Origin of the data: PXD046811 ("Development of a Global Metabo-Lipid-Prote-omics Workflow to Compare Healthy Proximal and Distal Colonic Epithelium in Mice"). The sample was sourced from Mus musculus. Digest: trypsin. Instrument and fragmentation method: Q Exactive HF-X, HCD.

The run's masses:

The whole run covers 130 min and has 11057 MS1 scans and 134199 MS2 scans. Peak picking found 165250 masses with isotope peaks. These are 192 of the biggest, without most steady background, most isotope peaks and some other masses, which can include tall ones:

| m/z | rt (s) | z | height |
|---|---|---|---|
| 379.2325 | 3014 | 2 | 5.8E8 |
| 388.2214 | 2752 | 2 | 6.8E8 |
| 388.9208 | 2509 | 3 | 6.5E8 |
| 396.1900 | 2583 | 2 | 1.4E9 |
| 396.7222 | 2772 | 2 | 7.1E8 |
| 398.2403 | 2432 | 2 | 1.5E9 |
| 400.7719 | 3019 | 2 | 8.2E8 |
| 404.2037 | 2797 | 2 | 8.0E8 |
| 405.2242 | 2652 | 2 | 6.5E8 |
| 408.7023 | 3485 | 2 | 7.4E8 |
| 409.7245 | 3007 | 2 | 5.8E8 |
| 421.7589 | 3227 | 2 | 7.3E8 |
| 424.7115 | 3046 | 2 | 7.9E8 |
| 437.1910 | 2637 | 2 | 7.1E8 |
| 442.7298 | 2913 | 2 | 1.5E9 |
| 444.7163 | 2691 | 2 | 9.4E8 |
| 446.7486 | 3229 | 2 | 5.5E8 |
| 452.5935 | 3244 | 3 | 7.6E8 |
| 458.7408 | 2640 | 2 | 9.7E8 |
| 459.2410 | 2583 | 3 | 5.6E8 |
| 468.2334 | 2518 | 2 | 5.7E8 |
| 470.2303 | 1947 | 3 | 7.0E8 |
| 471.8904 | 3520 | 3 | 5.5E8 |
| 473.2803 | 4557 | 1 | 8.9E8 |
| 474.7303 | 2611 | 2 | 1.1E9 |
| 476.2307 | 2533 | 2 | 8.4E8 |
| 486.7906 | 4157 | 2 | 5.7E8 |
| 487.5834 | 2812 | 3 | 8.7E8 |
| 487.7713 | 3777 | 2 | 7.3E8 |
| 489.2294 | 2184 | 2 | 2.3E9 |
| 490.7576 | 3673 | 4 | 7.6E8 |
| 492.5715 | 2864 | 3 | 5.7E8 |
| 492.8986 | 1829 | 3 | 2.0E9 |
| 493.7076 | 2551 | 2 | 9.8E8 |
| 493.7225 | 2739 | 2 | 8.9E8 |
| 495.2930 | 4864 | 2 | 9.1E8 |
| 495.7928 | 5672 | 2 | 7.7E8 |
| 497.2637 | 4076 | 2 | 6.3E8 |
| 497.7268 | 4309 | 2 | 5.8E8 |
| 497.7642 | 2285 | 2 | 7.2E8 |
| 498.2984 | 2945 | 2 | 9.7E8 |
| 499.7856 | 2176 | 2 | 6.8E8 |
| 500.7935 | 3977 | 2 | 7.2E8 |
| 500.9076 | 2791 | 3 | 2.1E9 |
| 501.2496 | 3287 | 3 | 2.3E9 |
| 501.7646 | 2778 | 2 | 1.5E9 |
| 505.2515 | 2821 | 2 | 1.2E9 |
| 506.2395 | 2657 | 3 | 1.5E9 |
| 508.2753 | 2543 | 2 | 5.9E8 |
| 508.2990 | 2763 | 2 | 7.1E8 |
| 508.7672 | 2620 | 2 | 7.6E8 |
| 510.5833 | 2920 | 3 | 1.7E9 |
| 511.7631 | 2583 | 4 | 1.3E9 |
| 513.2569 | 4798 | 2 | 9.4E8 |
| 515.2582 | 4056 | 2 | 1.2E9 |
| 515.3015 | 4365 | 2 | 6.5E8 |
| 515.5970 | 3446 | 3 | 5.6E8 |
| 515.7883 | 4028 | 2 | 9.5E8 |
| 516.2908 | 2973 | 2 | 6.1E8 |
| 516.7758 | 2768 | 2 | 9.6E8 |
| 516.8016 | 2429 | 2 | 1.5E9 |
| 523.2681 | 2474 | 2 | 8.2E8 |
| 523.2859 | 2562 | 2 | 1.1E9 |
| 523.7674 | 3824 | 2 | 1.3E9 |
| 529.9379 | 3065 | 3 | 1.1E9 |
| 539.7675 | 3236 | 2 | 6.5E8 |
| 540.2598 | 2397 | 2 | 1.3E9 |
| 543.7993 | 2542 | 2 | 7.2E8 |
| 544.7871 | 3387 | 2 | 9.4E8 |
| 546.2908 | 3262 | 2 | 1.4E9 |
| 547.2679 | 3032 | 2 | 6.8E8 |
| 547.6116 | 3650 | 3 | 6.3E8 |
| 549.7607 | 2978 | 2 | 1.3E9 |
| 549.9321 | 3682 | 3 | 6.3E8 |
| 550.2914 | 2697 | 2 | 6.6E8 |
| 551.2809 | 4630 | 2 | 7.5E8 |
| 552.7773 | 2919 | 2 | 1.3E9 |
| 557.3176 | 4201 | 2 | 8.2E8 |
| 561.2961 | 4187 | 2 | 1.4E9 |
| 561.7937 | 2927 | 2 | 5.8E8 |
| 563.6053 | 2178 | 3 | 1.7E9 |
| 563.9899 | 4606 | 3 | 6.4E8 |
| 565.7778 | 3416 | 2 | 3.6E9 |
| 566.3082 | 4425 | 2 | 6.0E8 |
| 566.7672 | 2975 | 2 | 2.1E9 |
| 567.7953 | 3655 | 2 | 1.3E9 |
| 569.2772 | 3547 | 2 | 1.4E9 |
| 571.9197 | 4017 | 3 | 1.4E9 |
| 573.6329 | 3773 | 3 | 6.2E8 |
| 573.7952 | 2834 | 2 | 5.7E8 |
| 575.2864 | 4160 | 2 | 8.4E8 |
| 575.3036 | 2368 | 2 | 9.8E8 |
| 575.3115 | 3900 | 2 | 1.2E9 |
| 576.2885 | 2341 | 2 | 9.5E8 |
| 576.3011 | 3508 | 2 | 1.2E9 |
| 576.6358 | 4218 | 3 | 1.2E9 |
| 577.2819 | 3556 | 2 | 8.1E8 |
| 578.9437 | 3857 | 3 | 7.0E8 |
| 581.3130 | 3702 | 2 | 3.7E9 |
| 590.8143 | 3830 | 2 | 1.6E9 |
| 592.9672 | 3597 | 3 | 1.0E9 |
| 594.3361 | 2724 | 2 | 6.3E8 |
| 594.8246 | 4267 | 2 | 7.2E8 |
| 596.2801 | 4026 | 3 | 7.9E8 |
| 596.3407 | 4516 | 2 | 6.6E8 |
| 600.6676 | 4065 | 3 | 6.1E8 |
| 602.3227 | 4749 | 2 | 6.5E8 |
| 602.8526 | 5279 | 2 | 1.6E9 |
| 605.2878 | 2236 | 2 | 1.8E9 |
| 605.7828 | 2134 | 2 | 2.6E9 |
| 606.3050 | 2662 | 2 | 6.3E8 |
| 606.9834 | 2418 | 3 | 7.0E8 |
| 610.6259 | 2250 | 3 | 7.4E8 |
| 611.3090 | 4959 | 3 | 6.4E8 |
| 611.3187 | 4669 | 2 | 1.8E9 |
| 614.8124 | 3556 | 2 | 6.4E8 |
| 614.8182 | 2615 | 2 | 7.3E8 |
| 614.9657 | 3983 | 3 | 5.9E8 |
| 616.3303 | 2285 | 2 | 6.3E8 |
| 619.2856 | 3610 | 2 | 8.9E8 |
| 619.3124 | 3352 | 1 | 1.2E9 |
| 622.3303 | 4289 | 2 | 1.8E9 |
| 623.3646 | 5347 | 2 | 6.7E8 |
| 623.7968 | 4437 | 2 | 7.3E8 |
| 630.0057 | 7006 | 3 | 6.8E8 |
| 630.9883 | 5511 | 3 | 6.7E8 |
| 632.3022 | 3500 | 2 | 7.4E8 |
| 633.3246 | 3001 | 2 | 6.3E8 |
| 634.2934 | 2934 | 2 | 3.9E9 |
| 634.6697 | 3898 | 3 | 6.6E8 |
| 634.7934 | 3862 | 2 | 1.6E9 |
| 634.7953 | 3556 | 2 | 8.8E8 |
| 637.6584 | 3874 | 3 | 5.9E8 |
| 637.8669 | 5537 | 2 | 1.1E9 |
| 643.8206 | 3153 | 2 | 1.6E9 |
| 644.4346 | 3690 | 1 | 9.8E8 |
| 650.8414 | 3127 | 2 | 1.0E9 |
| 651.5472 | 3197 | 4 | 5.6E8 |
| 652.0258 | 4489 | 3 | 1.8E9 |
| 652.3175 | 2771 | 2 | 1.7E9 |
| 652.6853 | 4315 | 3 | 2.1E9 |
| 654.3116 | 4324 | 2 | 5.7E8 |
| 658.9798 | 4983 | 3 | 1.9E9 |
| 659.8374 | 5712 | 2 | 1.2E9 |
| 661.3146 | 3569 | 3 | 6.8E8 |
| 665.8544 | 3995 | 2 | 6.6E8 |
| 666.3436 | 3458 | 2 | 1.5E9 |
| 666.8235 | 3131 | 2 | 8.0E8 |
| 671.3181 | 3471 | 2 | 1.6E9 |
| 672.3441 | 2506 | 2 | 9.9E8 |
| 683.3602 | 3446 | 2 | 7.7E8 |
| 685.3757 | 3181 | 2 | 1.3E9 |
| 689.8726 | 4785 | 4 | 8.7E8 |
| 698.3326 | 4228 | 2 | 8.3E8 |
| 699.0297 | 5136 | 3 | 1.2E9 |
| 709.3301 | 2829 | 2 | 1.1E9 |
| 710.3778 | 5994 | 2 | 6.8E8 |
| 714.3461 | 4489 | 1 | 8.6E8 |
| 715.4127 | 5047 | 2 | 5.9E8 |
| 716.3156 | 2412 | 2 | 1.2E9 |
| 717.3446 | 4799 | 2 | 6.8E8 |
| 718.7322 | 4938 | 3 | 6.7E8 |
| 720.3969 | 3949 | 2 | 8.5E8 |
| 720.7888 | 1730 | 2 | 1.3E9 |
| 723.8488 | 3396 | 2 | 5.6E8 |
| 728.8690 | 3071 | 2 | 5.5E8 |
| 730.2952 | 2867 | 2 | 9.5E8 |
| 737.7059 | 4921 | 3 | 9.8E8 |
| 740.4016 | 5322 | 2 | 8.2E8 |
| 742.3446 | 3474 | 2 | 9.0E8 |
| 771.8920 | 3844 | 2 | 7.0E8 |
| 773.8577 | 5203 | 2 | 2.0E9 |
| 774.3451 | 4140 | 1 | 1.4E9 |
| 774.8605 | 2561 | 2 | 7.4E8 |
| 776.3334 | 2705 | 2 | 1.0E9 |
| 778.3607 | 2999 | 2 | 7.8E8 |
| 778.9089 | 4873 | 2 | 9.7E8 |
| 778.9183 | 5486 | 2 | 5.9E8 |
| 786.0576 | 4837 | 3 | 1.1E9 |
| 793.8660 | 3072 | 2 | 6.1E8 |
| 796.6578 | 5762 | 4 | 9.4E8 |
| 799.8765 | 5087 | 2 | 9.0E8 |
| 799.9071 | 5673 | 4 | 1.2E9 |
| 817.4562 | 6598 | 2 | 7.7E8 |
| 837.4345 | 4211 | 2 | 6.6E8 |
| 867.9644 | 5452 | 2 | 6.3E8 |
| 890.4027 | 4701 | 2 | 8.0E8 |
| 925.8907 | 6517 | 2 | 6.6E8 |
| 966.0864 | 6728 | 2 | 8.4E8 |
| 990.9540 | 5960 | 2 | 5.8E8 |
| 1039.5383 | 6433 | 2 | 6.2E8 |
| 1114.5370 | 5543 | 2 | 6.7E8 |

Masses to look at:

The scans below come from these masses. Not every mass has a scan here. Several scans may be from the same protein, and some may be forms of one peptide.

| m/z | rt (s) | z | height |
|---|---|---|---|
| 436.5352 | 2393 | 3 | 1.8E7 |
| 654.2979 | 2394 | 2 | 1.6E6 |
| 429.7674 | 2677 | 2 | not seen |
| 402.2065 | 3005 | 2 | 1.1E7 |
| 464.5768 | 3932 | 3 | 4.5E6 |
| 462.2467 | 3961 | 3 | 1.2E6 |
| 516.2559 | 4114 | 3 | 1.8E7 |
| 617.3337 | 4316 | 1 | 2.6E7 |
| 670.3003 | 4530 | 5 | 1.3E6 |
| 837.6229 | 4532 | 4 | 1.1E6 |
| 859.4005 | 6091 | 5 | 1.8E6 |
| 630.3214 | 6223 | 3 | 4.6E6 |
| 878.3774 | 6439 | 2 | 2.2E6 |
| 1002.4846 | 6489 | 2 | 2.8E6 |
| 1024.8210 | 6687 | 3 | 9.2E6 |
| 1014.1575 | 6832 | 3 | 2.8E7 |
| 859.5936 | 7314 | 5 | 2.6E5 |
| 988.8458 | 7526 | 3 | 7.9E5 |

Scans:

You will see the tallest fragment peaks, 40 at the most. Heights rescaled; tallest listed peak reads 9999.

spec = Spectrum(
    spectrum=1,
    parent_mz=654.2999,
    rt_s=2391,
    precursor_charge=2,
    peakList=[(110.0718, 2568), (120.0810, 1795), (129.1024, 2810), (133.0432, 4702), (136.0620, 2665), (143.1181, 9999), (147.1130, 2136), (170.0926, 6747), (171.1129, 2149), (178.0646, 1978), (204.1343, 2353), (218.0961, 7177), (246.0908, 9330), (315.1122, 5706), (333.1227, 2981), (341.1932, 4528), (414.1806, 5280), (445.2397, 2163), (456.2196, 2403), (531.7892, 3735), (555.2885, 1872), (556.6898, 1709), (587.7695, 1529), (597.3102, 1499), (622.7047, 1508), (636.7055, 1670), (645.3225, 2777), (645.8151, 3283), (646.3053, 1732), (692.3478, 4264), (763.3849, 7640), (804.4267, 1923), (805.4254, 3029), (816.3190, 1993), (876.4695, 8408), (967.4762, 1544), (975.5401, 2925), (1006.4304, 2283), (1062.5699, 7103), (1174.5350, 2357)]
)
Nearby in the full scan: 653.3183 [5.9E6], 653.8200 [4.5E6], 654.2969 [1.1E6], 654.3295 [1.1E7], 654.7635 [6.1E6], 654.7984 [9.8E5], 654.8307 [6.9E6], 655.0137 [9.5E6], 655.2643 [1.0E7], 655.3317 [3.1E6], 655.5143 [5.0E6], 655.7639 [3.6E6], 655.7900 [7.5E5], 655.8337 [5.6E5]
Peak annotations: imm. C(cam) (133.0432) | y1-H2O (129.1024) | y4 (445.2397) | y1 (147.1130)
Candidates:
1) WC(+57.02)DC(+57.02)KLPNSK	low, 60%
Source protein: TAR DNA-binding protein 43 (Tardbp, Q921F2), if the peptide is right

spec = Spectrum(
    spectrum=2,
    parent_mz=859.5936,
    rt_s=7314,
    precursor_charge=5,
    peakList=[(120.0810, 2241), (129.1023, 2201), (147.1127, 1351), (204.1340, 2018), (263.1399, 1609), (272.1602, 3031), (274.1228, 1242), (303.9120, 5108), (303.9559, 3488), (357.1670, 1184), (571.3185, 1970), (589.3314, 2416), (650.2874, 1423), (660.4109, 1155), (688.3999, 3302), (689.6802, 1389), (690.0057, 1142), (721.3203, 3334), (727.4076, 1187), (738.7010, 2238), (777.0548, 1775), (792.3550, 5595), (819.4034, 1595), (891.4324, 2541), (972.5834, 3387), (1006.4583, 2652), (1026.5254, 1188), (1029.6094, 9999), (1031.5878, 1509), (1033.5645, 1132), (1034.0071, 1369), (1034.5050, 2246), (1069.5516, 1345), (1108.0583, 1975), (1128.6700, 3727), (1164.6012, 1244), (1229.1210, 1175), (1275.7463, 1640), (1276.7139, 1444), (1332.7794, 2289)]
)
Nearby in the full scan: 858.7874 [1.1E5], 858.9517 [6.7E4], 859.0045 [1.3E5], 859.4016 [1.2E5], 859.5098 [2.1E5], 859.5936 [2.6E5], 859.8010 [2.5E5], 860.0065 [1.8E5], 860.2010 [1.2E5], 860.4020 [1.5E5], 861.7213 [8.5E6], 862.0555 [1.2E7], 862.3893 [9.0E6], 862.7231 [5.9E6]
Peak annotations: y7 (792.3550) | y6 (721.3203) | y9 (1006.4583) | y8 (891.4324) | b17 2+ (1034.5050) | imm. F (120.0810) | y1-H2O (129.1023) | b18 2+ (1108.0583) | y5 (650.2874) | y1 (147.1127) | b19 2+ (1164.6012) | b20 2+ (1229.1210) | b17 3+ (690.0057)
Candidates:
1) MIKPFFHSLC(+57.02)DKYSN(+0.98)VVFLEVDVDDC(+57.02)QDVAADC(+57.02)EVK	medium, 70%
Source protein: Thioredoxin (Txn, P10639), if the peptide is right

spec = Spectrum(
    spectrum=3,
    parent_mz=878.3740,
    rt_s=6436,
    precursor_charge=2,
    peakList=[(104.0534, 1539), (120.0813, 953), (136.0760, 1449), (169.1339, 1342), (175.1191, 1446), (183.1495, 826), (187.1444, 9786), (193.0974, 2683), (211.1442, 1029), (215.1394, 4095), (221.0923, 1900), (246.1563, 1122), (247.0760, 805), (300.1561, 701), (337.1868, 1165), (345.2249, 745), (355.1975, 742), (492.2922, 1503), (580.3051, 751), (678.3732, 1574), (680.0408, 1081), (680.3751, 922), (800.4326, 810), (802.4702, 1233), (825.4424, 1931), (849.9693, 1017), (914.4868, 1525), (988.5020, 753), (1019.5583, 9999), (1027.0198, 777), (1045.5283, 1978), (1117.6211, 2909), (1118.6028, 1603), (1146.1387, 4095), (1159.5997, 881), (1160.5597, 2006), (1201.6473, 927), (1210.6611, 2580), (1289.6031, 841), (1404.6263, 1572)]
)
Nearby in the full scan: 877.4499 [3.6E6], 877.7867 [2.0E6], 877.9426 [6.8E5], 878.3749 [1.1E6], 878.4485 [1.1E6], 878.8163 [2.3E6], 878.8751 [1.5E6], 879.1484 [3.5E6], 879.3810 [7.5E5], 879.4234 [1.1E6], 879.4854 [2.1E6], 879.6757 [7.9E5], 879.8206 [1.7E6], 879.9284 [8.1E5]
Peak annotations: a2 (193.0974) | y9 (1160.5597) | y8 (1045.5283) | y6 (825.4424) | b2 (221.0923) | y5 (678.3732) | y11 (1404.6263) | imm. M (104.0534) | y4 (492.2922) | imm. Y (136.0760) | y1 (175.1191) | y2 (246.1563) | imm. F (120.0813) | y10 (1289.6031) | y7 (988.5020) | y3 (345.2249)
Candidates:
1) GYMDEDGYFWFVAR	fairly high, 90%
Source protein: Acyl-coenzyme A synthetase ACSM3, mitochondrial (Acsm3, Q3UNX5)

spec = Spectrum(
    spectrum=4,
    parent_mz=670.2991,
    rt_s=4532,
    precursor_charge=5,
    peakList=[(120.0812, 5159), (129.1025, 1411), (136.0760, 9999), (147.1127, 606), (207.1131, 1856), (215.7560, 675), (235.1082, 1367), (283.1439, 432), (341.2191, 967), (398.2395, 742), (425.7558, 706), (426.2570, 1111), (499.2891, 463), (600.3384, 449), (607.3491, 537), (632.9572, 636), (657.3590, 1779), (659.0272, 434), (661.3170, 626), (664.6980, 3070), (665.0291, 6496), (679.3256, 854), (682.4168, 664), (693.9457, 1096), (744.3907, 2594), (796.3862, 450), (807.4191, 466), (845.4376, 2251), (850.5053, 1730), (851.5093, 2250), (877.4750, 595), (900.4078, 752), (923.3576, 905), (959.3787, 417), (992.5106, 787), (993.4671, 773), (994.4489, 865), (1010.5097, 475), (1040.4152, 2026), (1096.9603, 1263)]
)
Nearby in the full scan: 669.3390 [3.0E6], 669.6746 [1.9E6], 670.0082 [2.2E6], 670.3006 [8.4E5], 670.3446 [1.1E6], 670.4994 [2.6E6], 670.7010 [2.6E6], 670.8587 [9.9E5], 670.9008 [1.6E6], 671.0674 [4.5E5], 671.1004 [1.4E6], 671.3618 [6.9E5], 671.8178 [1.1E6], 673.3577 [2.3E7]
Peak annotations: imm. Y (136.0760) | imm. F (120.0812) | y8 (744.3907) | y9 (845.4376) | b18 2+ (1040.4152) | a2 (207.1131) | y7 (657.3590) | y1-H2O (129.1025) | b2 (235.1082) | b19 2+ (1096.9603) | b18 3+ (693.9457) | y3 (341.2191) | y10 (992.5106) | y4 (398.2395) | y1 (147.1127) | y5 (499.2891) | y6 (600.3384)
Candidates:
1) YASDSHTC(+57.02)VDTKHDEMMAIYFTSGTTGPPK	fairly high, 90%
Source protein: Acyl-coenzyme A synthetase ACSM3, mitochondrial (Acsm3, Q3UNX5)

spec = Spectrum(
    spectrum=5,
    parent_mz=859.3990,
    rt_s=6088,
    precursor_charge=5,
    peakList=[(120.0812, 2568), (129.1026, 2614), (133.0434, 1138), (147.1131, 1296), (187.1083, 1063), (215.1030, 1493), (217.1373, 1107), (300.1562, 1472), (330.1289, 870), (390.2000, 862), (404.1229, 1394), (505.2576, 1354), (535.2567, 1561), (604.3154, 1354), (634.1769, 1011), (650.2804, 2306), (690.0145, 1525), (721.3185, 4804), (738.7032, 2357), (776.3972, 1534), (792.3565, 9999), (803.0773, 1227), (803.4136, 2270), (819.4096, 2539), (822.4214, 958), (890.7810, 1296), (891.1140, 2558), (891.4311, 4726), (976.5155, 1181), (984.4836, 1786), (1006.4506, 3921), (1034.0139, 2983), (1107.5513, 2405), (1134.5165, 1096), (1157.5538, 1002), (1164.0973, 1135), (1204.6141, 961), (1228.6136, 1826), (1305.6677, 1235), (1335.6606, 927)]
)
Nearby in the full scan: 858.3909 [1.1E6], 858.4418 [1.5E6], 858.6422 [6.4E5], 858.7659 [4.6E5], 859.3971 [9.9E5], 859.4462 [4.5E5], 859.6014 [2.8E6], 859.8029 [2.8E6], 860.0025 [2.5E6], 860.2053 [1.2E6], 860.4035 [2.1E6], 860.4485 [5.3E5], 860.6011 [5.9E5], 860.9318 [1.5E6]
Peak annotations: y7 (792.3565) | y6 (721.3185) | y8 (891.4311) | y9 (1006.4506) | b17 2+ (1034.0139) | y1-H2O (129.1026) | imm. F (120.0812) | b22 3+ iso1 (891.1140) | b20 3+ (819.4096) | b18 2+ (1107.5513) | b18 3+ (738.7032) | y5 (650.2804) | b20 2+ (1228.6136) | b16 2+ (984.4836) | y4 (535.2567) | b19 3+ (776.3972) | VD internal (215.1030) | DC(+57.02)Q internal (404.1229) | y1 (147.1131) | b22 3+ (890.7810) | imm. C(cam) (133.0434) | b19 2+ (1164.0973) | a2 (217.1373) | y10 (1134.5165) | VD-CO internal (187.1083) | b22 2+ (1335.6606) | DVD internal (330.1289) | FLE internal (390.2000)
Candidates:
1) MIKPFFHSLC(+57.02)DKYSNVVFLEVDVDDC(+57.02)QDVAADC(+57.02)EVK	fairly high, 90%
Source protein: Thioredoxin (Txn, P10639)

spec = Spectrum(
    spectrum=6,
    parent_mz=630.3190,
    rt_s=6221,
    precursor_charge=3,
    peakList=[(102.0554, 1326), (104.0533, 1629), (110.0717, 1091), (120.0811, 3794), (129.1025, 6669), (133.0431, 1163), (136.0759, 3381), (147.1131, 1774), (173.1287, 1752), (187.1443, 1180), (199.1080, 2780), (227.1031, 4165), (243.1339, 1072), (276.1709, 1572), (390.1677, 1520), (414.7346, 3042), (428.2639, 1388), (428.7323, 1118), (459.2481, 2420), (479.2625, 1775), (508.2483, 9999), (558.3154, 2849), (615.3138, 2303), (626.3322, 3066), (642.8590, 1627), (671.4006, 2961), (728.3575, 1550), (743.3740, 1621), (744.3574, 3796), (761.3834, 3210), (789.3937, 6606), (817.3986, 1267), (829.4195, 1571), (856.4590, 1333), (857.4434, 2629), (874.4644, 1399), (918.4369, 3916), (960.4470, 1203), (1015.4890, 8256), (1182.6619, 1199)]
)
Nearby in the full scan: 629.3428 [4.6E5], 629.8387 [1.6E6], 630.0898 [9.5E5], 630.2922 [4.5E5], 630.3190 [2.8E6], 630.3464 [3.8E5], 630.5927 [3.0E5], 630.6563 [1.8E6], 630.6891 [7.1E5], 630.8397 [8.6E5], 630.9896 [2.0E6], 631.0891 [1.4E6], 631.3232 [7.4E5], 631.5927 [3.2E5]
Peak annotations: y8 2+ (508.2483) | y8 (1015.4890) | y1-H2O (129.1025) | y6 (789.3937) | PE internal (227.1031) | y7 (918.4369) | b6-NH3 (744.3574) | imm. F (120.0811) | imm. Y (136.0759) | b6 (761.3834) | y5 (626.3322) | PE-CO internal (199.1080) | b7-NH3 (857.4434) | b5-NH3 (615.3138) | y4 (479.2625) | y1 (147.1131) | b6-H2O (743.3740) | FK internal (276.1709) | PEY internal (390.1677) | b7 (874.4644) | b7-H2O (856.4590) | imm. E (102.0554) | b7-H2O 2+ (428.7323) | IE internal (243.1339)
Candidates:
1) QDFKIEIPEYFNFAK	high, 99%
Source protein: Acyl-coenzyme A synthetase ACSM3, mitochondrial (Acsm3, Q3UNX5)

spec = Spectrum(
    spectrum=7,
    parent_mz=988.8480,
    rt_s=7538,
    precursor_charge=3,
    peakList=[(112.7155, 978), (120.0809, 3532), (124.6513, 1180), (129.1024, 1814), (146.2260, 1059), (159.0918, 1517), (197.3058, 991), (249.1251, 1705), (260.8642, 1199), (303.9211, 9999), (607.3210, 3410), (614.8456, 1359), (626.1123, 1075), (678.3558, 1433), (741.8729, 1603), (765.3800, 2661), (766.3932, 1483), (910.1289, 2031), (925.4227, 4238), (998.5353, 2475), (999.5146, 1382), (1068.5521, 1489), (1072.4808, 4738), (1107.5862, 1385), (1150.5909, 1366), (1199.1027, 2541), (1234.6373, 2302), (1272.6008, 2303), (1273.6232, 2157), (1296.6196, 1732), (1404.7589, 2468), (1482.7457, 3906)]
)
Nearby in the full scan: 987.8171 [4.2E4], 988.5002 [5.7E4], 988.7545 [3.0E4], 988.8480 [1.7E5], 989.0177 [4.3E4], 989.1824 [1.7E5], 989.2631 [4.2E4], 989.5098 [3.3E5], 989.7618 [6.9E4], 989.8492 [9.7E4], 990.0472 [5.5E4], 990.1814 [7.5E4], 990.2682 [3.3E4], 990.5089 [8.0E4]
Peak annotations: y9 (1072.4808) | y8 (925.4227) | y13 (1482.7457) | imm. F (120.0809) | y5 (607.3210) | y7 (765.3800) | y11 (1272.6008) | a2 (249.1251) | y13 2+ (741.8729) | y6 (678.3558) | y20 2+ (1150.5909)
Candidates:
1) FESTSILQTLSKFPITVFC(+57.02)SAPTAYR	fairly high, 90%
Source protein: Acyl-coenzyme A synthetase ACSM3, mitochondrial (Acsm3, Q3UNX5)

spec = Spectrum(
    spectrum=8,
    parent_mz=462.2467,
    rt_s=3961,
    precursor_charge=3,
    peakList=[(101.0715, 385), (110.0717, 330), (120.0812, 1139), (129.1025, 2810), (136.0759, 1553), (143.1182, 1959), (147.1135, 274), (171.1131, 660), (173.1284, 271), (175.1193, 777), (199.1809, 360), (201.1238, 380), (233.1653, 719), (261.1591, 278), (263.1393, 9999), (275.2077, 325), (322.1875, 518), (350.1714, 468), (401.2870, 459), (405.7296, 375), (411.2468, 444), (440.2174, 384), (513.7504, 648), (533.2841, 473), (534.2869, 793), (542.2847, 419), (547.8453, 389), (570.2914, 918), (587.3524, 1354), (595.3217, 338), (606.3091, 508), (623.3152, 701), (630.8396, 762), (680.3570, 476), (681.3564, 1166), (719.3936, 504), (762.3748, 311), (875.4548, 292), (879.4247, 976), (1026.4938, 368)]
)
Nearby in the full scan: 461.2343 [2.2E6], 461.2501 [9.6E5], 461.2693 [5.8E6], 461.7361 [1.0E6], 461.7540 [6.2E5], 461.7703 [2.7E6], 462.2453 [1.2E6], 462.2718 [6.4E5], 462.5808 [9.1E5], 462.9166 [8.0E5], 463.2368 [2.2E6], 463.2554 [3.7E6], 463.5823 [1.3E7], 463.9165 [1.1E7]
Peak annotations: imm. Y (136.0759) | imm. F (120.0812) | y1 (175.1193) | y3 (411.2468) | y4 (542.2847) | imm. H (110.0717) | y6 (762.3748) | y7 (875.4548)
Candidates:
1) KAYFLGYMVHR	fairly high, 90%
Source protein: DNA-directed RNA polymerase II subunit RPB2 (Polr2b, Q8CFI7)

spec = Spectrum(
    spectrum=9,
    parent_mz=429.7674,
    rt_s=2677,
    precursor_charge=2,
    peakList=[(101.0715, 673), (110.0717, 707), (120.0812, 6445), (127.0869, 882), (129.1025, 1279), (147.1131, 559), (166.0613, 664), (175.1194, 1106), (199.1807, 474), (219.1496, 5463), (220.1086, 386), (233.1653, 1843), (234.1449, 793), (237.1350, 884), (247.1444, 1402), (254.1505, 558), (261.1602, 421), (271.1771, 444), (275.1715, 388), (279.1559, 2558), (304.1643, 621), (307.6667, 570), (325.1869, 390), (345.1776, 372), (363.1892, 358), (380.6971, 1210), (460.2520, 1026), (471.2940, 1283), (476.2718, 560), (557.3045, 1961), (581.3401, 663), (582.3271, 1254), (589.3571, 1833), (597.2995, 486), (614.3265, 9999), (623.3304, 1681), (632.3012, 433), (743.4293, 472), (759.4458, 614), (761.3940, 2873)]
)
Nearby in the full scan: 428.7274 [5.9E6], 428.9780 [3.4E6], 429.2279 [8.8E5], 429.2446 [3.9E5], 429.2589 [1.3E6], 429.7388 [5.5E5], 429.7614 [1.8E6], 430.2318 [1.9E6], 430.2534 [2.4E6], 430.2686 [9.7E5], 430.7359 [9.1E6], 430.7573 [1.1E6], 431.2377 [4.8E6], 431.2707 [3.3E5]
Peak annotations: y5 (589.3571) | y1-H2O (129.1025) | y2 (234.1449) | y4 (476.2718) | y1 (147.1131) | y3-H2O (345.1776) | y3 (363.1892)
Candidates:
1) (+42.01)-VKLIESK	fairly high, 90%
Source protein: Thioredoxin (Txn, P10639) (or a close relative)
Probable co-eluting peptide: VFGPGVER (2+, m/z 430.74): y1 (175.1194) | b2 (247.1444) | b3 (304.1643) | y4 (460.2520) | y5 (557.3045) | y6 (614.3265) | y7 (761.3940)

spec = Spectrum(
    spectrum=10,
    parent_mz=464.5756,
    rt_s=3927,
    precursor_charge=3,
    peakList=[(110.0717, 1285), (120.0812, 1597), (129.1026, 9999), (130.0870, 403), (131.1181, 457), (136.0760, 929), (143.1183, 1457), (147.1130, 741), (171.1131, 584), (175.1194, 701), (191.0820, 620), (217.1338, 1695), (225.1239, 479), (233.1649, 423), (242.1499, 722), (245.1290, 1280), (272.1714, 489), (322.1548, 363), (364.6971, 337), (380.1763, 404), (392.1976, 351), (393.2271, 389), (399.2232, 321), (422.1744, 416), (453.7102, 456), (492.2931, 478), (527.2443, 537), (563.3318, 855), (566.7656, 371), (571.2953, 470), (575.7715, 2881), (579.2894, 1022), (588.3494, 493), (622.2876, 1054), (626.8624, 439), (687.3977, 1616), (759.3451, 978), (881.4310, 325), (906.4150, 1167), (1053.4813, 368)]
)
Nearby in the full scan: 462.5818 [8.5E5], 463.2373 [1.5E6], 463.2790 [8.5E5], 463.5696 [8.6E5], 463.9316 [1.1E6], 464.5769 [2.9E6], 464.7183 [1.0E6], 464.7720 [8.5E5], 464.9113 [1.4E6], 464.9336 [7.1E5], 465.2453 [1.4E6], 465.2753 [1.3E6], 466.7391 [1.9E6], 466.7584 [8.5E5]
Peak annotations: y1-H2O (129.1026) | y9 2+ (575.7715) | imm. F (120.0812) | imm. H (110.0717) | y7 (906.4150) | y5 (622.2876) | y6 (759.3451) | y1 (147.1130) | y8 2+ (527.2443) | y7 2+ (453.7102) | y3 (422.1744) | y6 2+ (380.1763) | y1-NH3 (130.0870) | y9-H2O 2+ (566.7656) | y8 (1053.4813) | PFF internal (392.1976)
Candidates:
1) IKPFFHSLC(+57.02)DK	high, 99%
Source protein: Thioredoxin (Txn, P10639)

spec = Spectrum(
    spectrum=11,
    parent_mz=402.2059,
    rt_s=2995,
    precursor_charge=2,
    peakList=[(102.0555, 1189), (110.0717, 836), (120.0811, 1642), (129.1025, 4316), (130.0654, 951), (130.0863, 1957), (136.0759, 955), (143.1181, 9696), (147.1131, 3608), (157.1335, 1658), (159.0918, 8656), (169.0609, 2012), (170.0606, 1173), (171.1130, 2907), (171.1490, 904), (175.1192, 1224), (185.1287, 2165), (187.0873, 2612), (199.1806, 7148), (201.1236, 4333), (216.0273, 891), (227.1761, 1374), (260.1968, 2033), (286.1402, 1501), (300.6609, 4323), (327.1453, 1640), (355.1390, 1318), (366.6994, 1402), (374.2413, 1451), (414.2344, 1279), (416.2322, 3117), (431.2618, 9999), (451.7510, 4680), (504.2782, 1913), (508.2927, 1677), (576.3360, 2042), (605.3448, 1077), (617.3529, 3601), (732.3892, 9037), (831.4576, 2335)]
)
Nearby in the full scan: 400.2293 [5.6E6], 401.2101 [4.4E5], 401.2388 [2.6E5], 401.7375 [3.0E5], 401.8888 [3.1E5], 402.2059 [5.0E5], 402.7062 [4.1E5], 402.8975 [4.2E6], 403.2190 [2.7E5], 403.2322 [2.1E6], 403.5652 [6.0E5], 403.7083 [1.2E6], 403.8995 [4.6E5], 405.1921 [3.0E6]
Peak annotations: y4 (431.2618) | imm. W (159.0918) | y5-NH3 2+ (300.6609) | y1-H2O (129.1025) | y1 (147.1131) | y2 (260.1968) | b2-H2O (169.0609) | y1-NH3 (130.0863) | y3 (374.2413) | b3-H2O (355.1390) | y4-NH3 (414.2344) | a1 (102.0555)
Candidates:
1) EGWGNLK	high, 99%
Source protein: Acyl-coenzyme A synthetase ACSM3, mitochondrial (Acsm3, Q3UNX5)

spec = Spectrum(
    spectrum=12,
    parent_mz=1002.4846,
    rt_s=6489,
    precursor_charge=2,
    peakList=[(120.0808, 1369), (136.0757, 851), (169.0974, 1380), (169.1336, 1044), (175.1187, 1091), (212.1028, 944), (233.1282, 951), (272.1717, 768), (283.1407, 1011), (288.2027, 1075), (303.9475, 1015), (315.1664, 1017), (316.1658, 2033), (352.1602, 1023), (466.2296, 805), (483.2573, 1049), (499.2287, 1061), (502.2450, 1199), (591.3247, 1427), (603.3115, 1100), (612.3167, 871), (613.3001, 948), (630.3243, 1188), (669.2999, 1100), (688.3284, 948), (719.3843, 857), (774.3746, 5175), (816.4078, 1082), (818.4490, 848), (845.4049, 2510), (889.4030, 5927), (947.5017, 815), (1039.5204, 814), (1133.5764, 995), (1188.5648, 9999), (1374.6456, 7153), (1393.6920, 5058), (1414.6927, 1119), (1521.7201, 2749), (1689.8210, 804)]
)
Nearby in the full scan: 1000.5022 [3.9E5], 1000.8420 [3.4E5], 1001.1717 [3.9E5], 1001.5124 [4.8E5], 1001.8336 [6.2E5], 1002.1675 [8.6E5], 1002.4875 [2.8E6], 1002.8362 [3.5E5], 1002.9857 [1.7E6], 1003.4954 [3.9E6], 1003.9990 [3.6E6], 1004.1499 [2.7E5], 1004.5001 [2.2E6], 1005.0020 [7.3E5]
Peak annotations: y10 (1188.5648) | y11 (1374.6456) | y8 (889.4030) | y7 (774.3746) | y12 (1521.7201) | y14 2+ (845.4049) | PAF internal (316.1658) | PA internal (169.0974) | imm. F (120.0808) | PAFW internal (502.2450) | b6 (630.3243) | y5 (603.3115) | y1 (175.1187) | b7 (816.4078) | y2 (288.2027) | b5 (483.2573) | b3 (315.1664) | NPA internal (283.1407) | b6-NH3 (613.3001) | PAFWW internal (688.3284) | NP internal (212.1028) | b6-H2O (612.3167) | b5-NH3 (466.2296)
Candidates:
1) LSNPAFWWIDGNGEELR	high, 99%
Source protein: Acyl-coenzyme A synthetase ACSM3, mitochondrial (Acsm3, Q3UNX5)

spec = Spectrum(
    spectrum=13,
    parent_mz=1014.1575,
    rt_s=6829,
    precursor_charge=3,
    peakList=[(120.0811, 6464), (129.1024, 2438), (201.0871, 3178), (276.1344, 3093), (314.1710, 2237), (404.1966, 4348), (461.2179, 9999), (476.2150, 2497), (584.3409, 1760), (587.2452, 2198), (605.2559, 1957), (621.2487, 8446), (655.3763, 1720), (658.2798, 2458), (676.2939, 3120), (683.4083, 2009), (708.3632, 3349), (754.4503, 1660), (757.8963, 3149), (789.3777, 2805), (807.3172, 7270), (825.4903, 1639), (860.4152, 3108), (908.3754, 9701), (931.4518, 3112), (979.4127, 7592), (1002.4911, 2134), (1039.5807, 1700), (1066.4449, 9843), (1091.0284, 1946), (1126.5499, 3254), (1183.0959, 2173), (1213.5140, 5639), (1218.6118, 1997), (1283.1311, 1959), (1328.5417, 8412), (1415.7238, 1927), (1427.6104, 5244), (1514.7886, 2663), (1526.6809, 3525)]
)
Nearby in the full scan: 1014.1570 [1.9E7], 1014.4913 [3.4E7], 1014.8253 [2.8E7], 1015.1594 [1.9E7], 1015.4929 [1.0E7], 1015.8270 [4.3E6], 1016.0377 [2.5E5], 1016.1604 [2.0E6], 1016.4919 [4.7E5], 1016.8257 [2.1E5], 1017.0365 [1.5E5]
Peak annotations: y4 (461.2179) | y9 (1066.4449) | y7 (908.3754) | y5 (621.2487) | y11 (1328.5417) | y8 (979.4127) | imm. F (120.0811) | y10 (1213.5140) | y12 (1427.6104) | y3 (404.1966) | y13 (1526.6809) | b14 2+ (708.3632) | y21 2+ (1126.5499) | b2 (201.0871) | b15 2+ (757.8963) | b6 (676.2939) | b9 (931.4518) | b8 (860.4152) | FQ internal (276.1344) | b7 (789.3777) | b15 (1514.7886) | b4 (476.2150) | b6-H2O (658.2798) | y1-H2O (129.1024) | EAL internal (314.1710) | b5-H2O (587.2452) | y22 2+ (1183.0959) | b10 (1002.4911) | y23 2+ (1218.6118) | y24 2+ (1283.1311) | b5 (605.2559) | y20 2+ (1091.0284) | b14 (1415.7238)
Candidates:
1) EAFQEALAAAGDKLVVVDFSATWC(+57.02)GPC(+57.02)K	high, 99%
Source protein: Thioredoxin (Txn, P10639)

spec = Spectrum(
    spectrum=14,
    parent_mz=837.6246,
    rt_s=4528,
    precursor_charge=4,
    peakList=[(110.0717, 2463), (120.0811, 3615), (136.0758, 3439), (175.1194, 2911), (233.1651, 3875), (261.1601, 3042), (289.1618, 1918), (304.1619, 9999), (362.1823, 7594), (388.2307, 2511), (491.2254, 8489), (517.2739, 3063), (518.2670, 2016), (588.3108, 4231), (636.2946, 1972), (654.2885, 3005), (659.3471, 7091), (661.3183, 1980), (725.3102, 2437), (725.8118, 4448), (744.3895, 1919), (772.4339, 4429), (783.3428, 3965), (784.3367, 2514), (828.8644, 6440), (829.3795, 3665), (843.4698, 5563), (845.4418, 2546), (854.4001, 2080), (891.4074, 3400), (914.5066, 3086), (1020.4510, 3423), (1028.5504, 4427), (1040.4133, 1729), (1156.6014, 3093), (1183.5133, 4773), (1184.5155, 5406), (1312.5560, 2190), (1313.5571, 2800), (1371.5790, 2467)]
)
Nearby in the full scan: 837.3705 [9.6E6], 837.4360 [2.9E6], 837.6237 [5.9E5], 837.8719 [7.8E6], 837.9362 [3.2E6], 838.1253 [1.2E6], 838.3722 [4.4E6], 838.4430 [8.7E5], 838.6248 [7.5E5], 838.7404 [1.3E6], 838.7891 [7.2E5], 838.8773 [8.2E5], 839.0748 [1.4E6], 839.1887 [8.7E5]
The same neutral mass as scan 4, in a different charge state and at about the same time. The peaks in common include that scan's b18 2+, y8 and y9.
Peak annotations: imm. F (120.0811) | imm. Y (136.0758) | y9 (845.4418) | imm. H (110.0717) | y8 (744.3895) | b18 2+ (1040.4133)
Candidates:
1) YASDSHTC(+57.02)VDTKHDEMMAIYFTSGTTGPPK	low, 60%
Source protein: Acyl-coenzyme A synthetase ACSM3, mitochondrial (Acsm3, Q3UNX5), if the peptide is right

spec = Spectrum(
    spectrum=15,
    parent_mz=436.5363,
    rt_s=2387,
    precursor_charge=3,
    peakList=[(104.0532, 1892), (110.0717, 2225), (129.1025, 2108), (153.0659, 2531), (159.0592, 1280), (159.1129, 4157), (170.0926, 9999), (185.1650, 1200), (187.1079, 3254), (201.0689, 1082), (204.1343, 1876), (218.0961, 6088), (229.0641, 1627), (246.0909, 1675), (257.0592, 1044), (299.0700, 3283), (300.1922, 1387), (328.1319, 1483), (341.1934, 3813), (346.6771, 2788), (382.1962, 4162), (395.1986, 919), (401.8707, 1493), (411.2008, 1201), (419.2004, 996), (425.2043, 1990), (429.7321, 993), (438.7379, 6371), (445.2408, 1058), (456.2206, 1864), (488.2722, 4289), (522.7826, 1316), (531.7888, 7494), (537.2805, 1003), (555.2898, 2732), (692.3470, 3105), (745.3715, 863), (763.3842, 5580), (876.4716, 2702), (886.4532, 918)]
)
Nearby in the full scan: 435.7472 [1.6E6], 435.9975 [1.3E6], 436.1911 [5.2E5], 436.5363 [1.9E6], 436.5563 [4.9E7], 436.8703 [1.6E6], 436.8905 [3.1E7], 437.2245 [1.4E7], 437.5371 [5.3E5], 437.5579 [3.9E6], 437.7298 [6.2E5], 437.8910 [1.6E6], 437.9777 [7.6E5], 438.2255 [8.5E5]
Peak annotations: y1-H2O (129.1025) | y4 (445.2408)
Candidates:
1) WC(+57.02)DC(+57.02)KLPNSK	low, 60%
Source protein: TAR DNA-binding protein 43 (Tardbp, Q921F2), if the peptide is right

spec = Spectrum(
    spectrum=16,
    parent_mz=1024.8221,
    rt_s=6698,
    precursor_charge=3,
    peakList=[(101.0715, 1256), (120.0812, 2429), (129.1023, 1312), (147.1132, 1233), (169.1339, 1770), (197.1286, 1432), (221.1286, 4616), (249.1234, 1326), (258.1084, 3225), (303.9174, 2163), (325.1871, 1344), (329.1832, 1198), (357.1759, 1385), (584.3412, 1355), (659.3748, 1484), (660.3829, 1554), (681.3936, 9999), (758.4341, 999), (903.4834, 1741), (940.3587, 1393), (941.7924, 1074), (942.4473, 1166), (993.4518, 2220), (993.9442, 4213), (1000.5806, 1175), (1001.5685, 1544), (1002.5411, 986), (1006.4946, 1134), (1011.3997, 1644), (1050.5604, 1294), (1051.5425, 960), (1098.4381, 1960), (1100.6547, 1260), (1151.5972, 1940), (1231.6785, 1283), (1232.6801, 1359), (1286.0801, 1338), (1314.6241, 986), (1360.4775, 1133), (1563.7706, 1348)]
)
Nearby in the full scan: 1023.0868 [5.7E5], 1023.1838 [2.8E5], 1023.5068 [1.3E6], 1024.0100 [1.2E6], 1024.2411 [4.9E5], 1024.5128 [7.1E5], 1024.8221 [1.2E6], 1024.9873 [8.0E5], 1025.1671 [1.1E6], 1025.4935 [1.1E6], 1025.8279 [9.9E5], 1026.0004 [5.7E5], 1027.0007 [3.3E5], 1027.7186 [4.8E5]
Peak annotations: imm. F (120.0812) | y9 (1098.4381) | y8 (1011.3997) | y7 (940.3587) | y1-H2O (129.1023) | imm. Q (101.0715) | y1 (147.1132)
Candidates:
1) EAFQEALAAAGDKLVVVDFSATW(+31.99)C(+57.02)GPC(+57.02)K	very low, 25%
Source protein: Thioredoxin (Txn, P10639), if the peptide is right

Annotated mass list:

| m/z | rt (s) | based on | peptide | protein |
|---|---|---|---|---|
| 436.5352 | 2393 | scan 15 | WC(+57.02)DC(+57.02)KLPNSK (uncertain) | Tardbp, if the peptide is right |
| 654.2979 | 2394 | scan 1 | WC(+57.02)DC(+57.02)KLPNSK (uncertain) | Tardbp, if the peptide is right |
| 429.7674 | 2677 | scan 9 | (+42.01)-VKLIESK | Txn (or a close relative) |
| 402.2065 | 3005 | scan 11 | EGWGNLK | Acsm3 |
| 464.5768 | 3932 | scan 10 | IKPFFHSLC(+57.02)DK | Txn |
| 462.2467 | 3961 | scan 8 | KAYFLGYMVHR | Polr2b |
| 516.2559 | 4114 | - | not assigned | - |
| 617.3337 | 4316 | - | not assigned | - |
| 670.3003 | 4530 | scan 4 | YASDSHTC(+57.02)VDTKHDEMMAIYFTSGTTGPPK | Acsm3 |
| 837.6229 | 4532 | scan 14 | YASDSHTC(+57.02)VDTKHDEMMAIYFTSGTTGPPK (uncertain) | Acsm3, if the peptide is right |
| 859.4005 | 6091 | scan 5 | MIKPFFHSLC(+57.02)DKYSNVVFLEVDVDDC(+57.02)QDVAADC(+57.02)EVK | Txn |
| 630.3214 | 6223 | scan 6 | QDFKIEIPEYFNFAK | Acsm3 |
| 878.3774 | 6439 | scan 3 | GYMDEDGYFWFVAR | Acsm3 |
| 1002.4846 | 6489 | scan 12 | LSNPAFWWIDGNGEELR | Acsm3 |
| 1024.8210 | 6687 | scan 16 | EAFQEALAAAGDKLVVVDFSATW(+31.99)C(+57.02)GPC(+57.02)K (only a guess) | Txn, if the peptide is right |
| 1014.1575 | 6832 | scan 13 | EAFQEALAAAGDKLVVVDFSATWC(+57.02)GPC(+57.02)K | Txn |
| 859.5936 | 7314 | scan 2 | MIKPFFHSLC(+57.02)DKYSN(+0.98)VVFLEVDVDDC(+57.02)QDVAADC(+57.02)EVK (uncertain) | Txn, if the peptide is right |
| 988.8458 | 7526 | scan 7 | FESTSILQTLSKFPITVFC(+57.02)SAPTAYR | Acsm3 |

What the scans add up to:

- Scans 3, 4, 6, 7, 11 and 12: 6 peptides of Acyl-coenzyme A synthetase ACSM3, mitochondrial (Acsm3, Q3UNX5). These scans cover residues 42-56, 72-88, 197-203, 208-237, 300-325 and 457-470 of its 580 residues. Scan 14 may belong here too.
- Scans 5, 9, 10 and 13: 4 peptides of Thioredoxin (Txn, P10639). These scans cover residues 2-72 of its 105 residues. 1 of the peptides could also come from a close relative. Scans 2 and 16 may belong here too.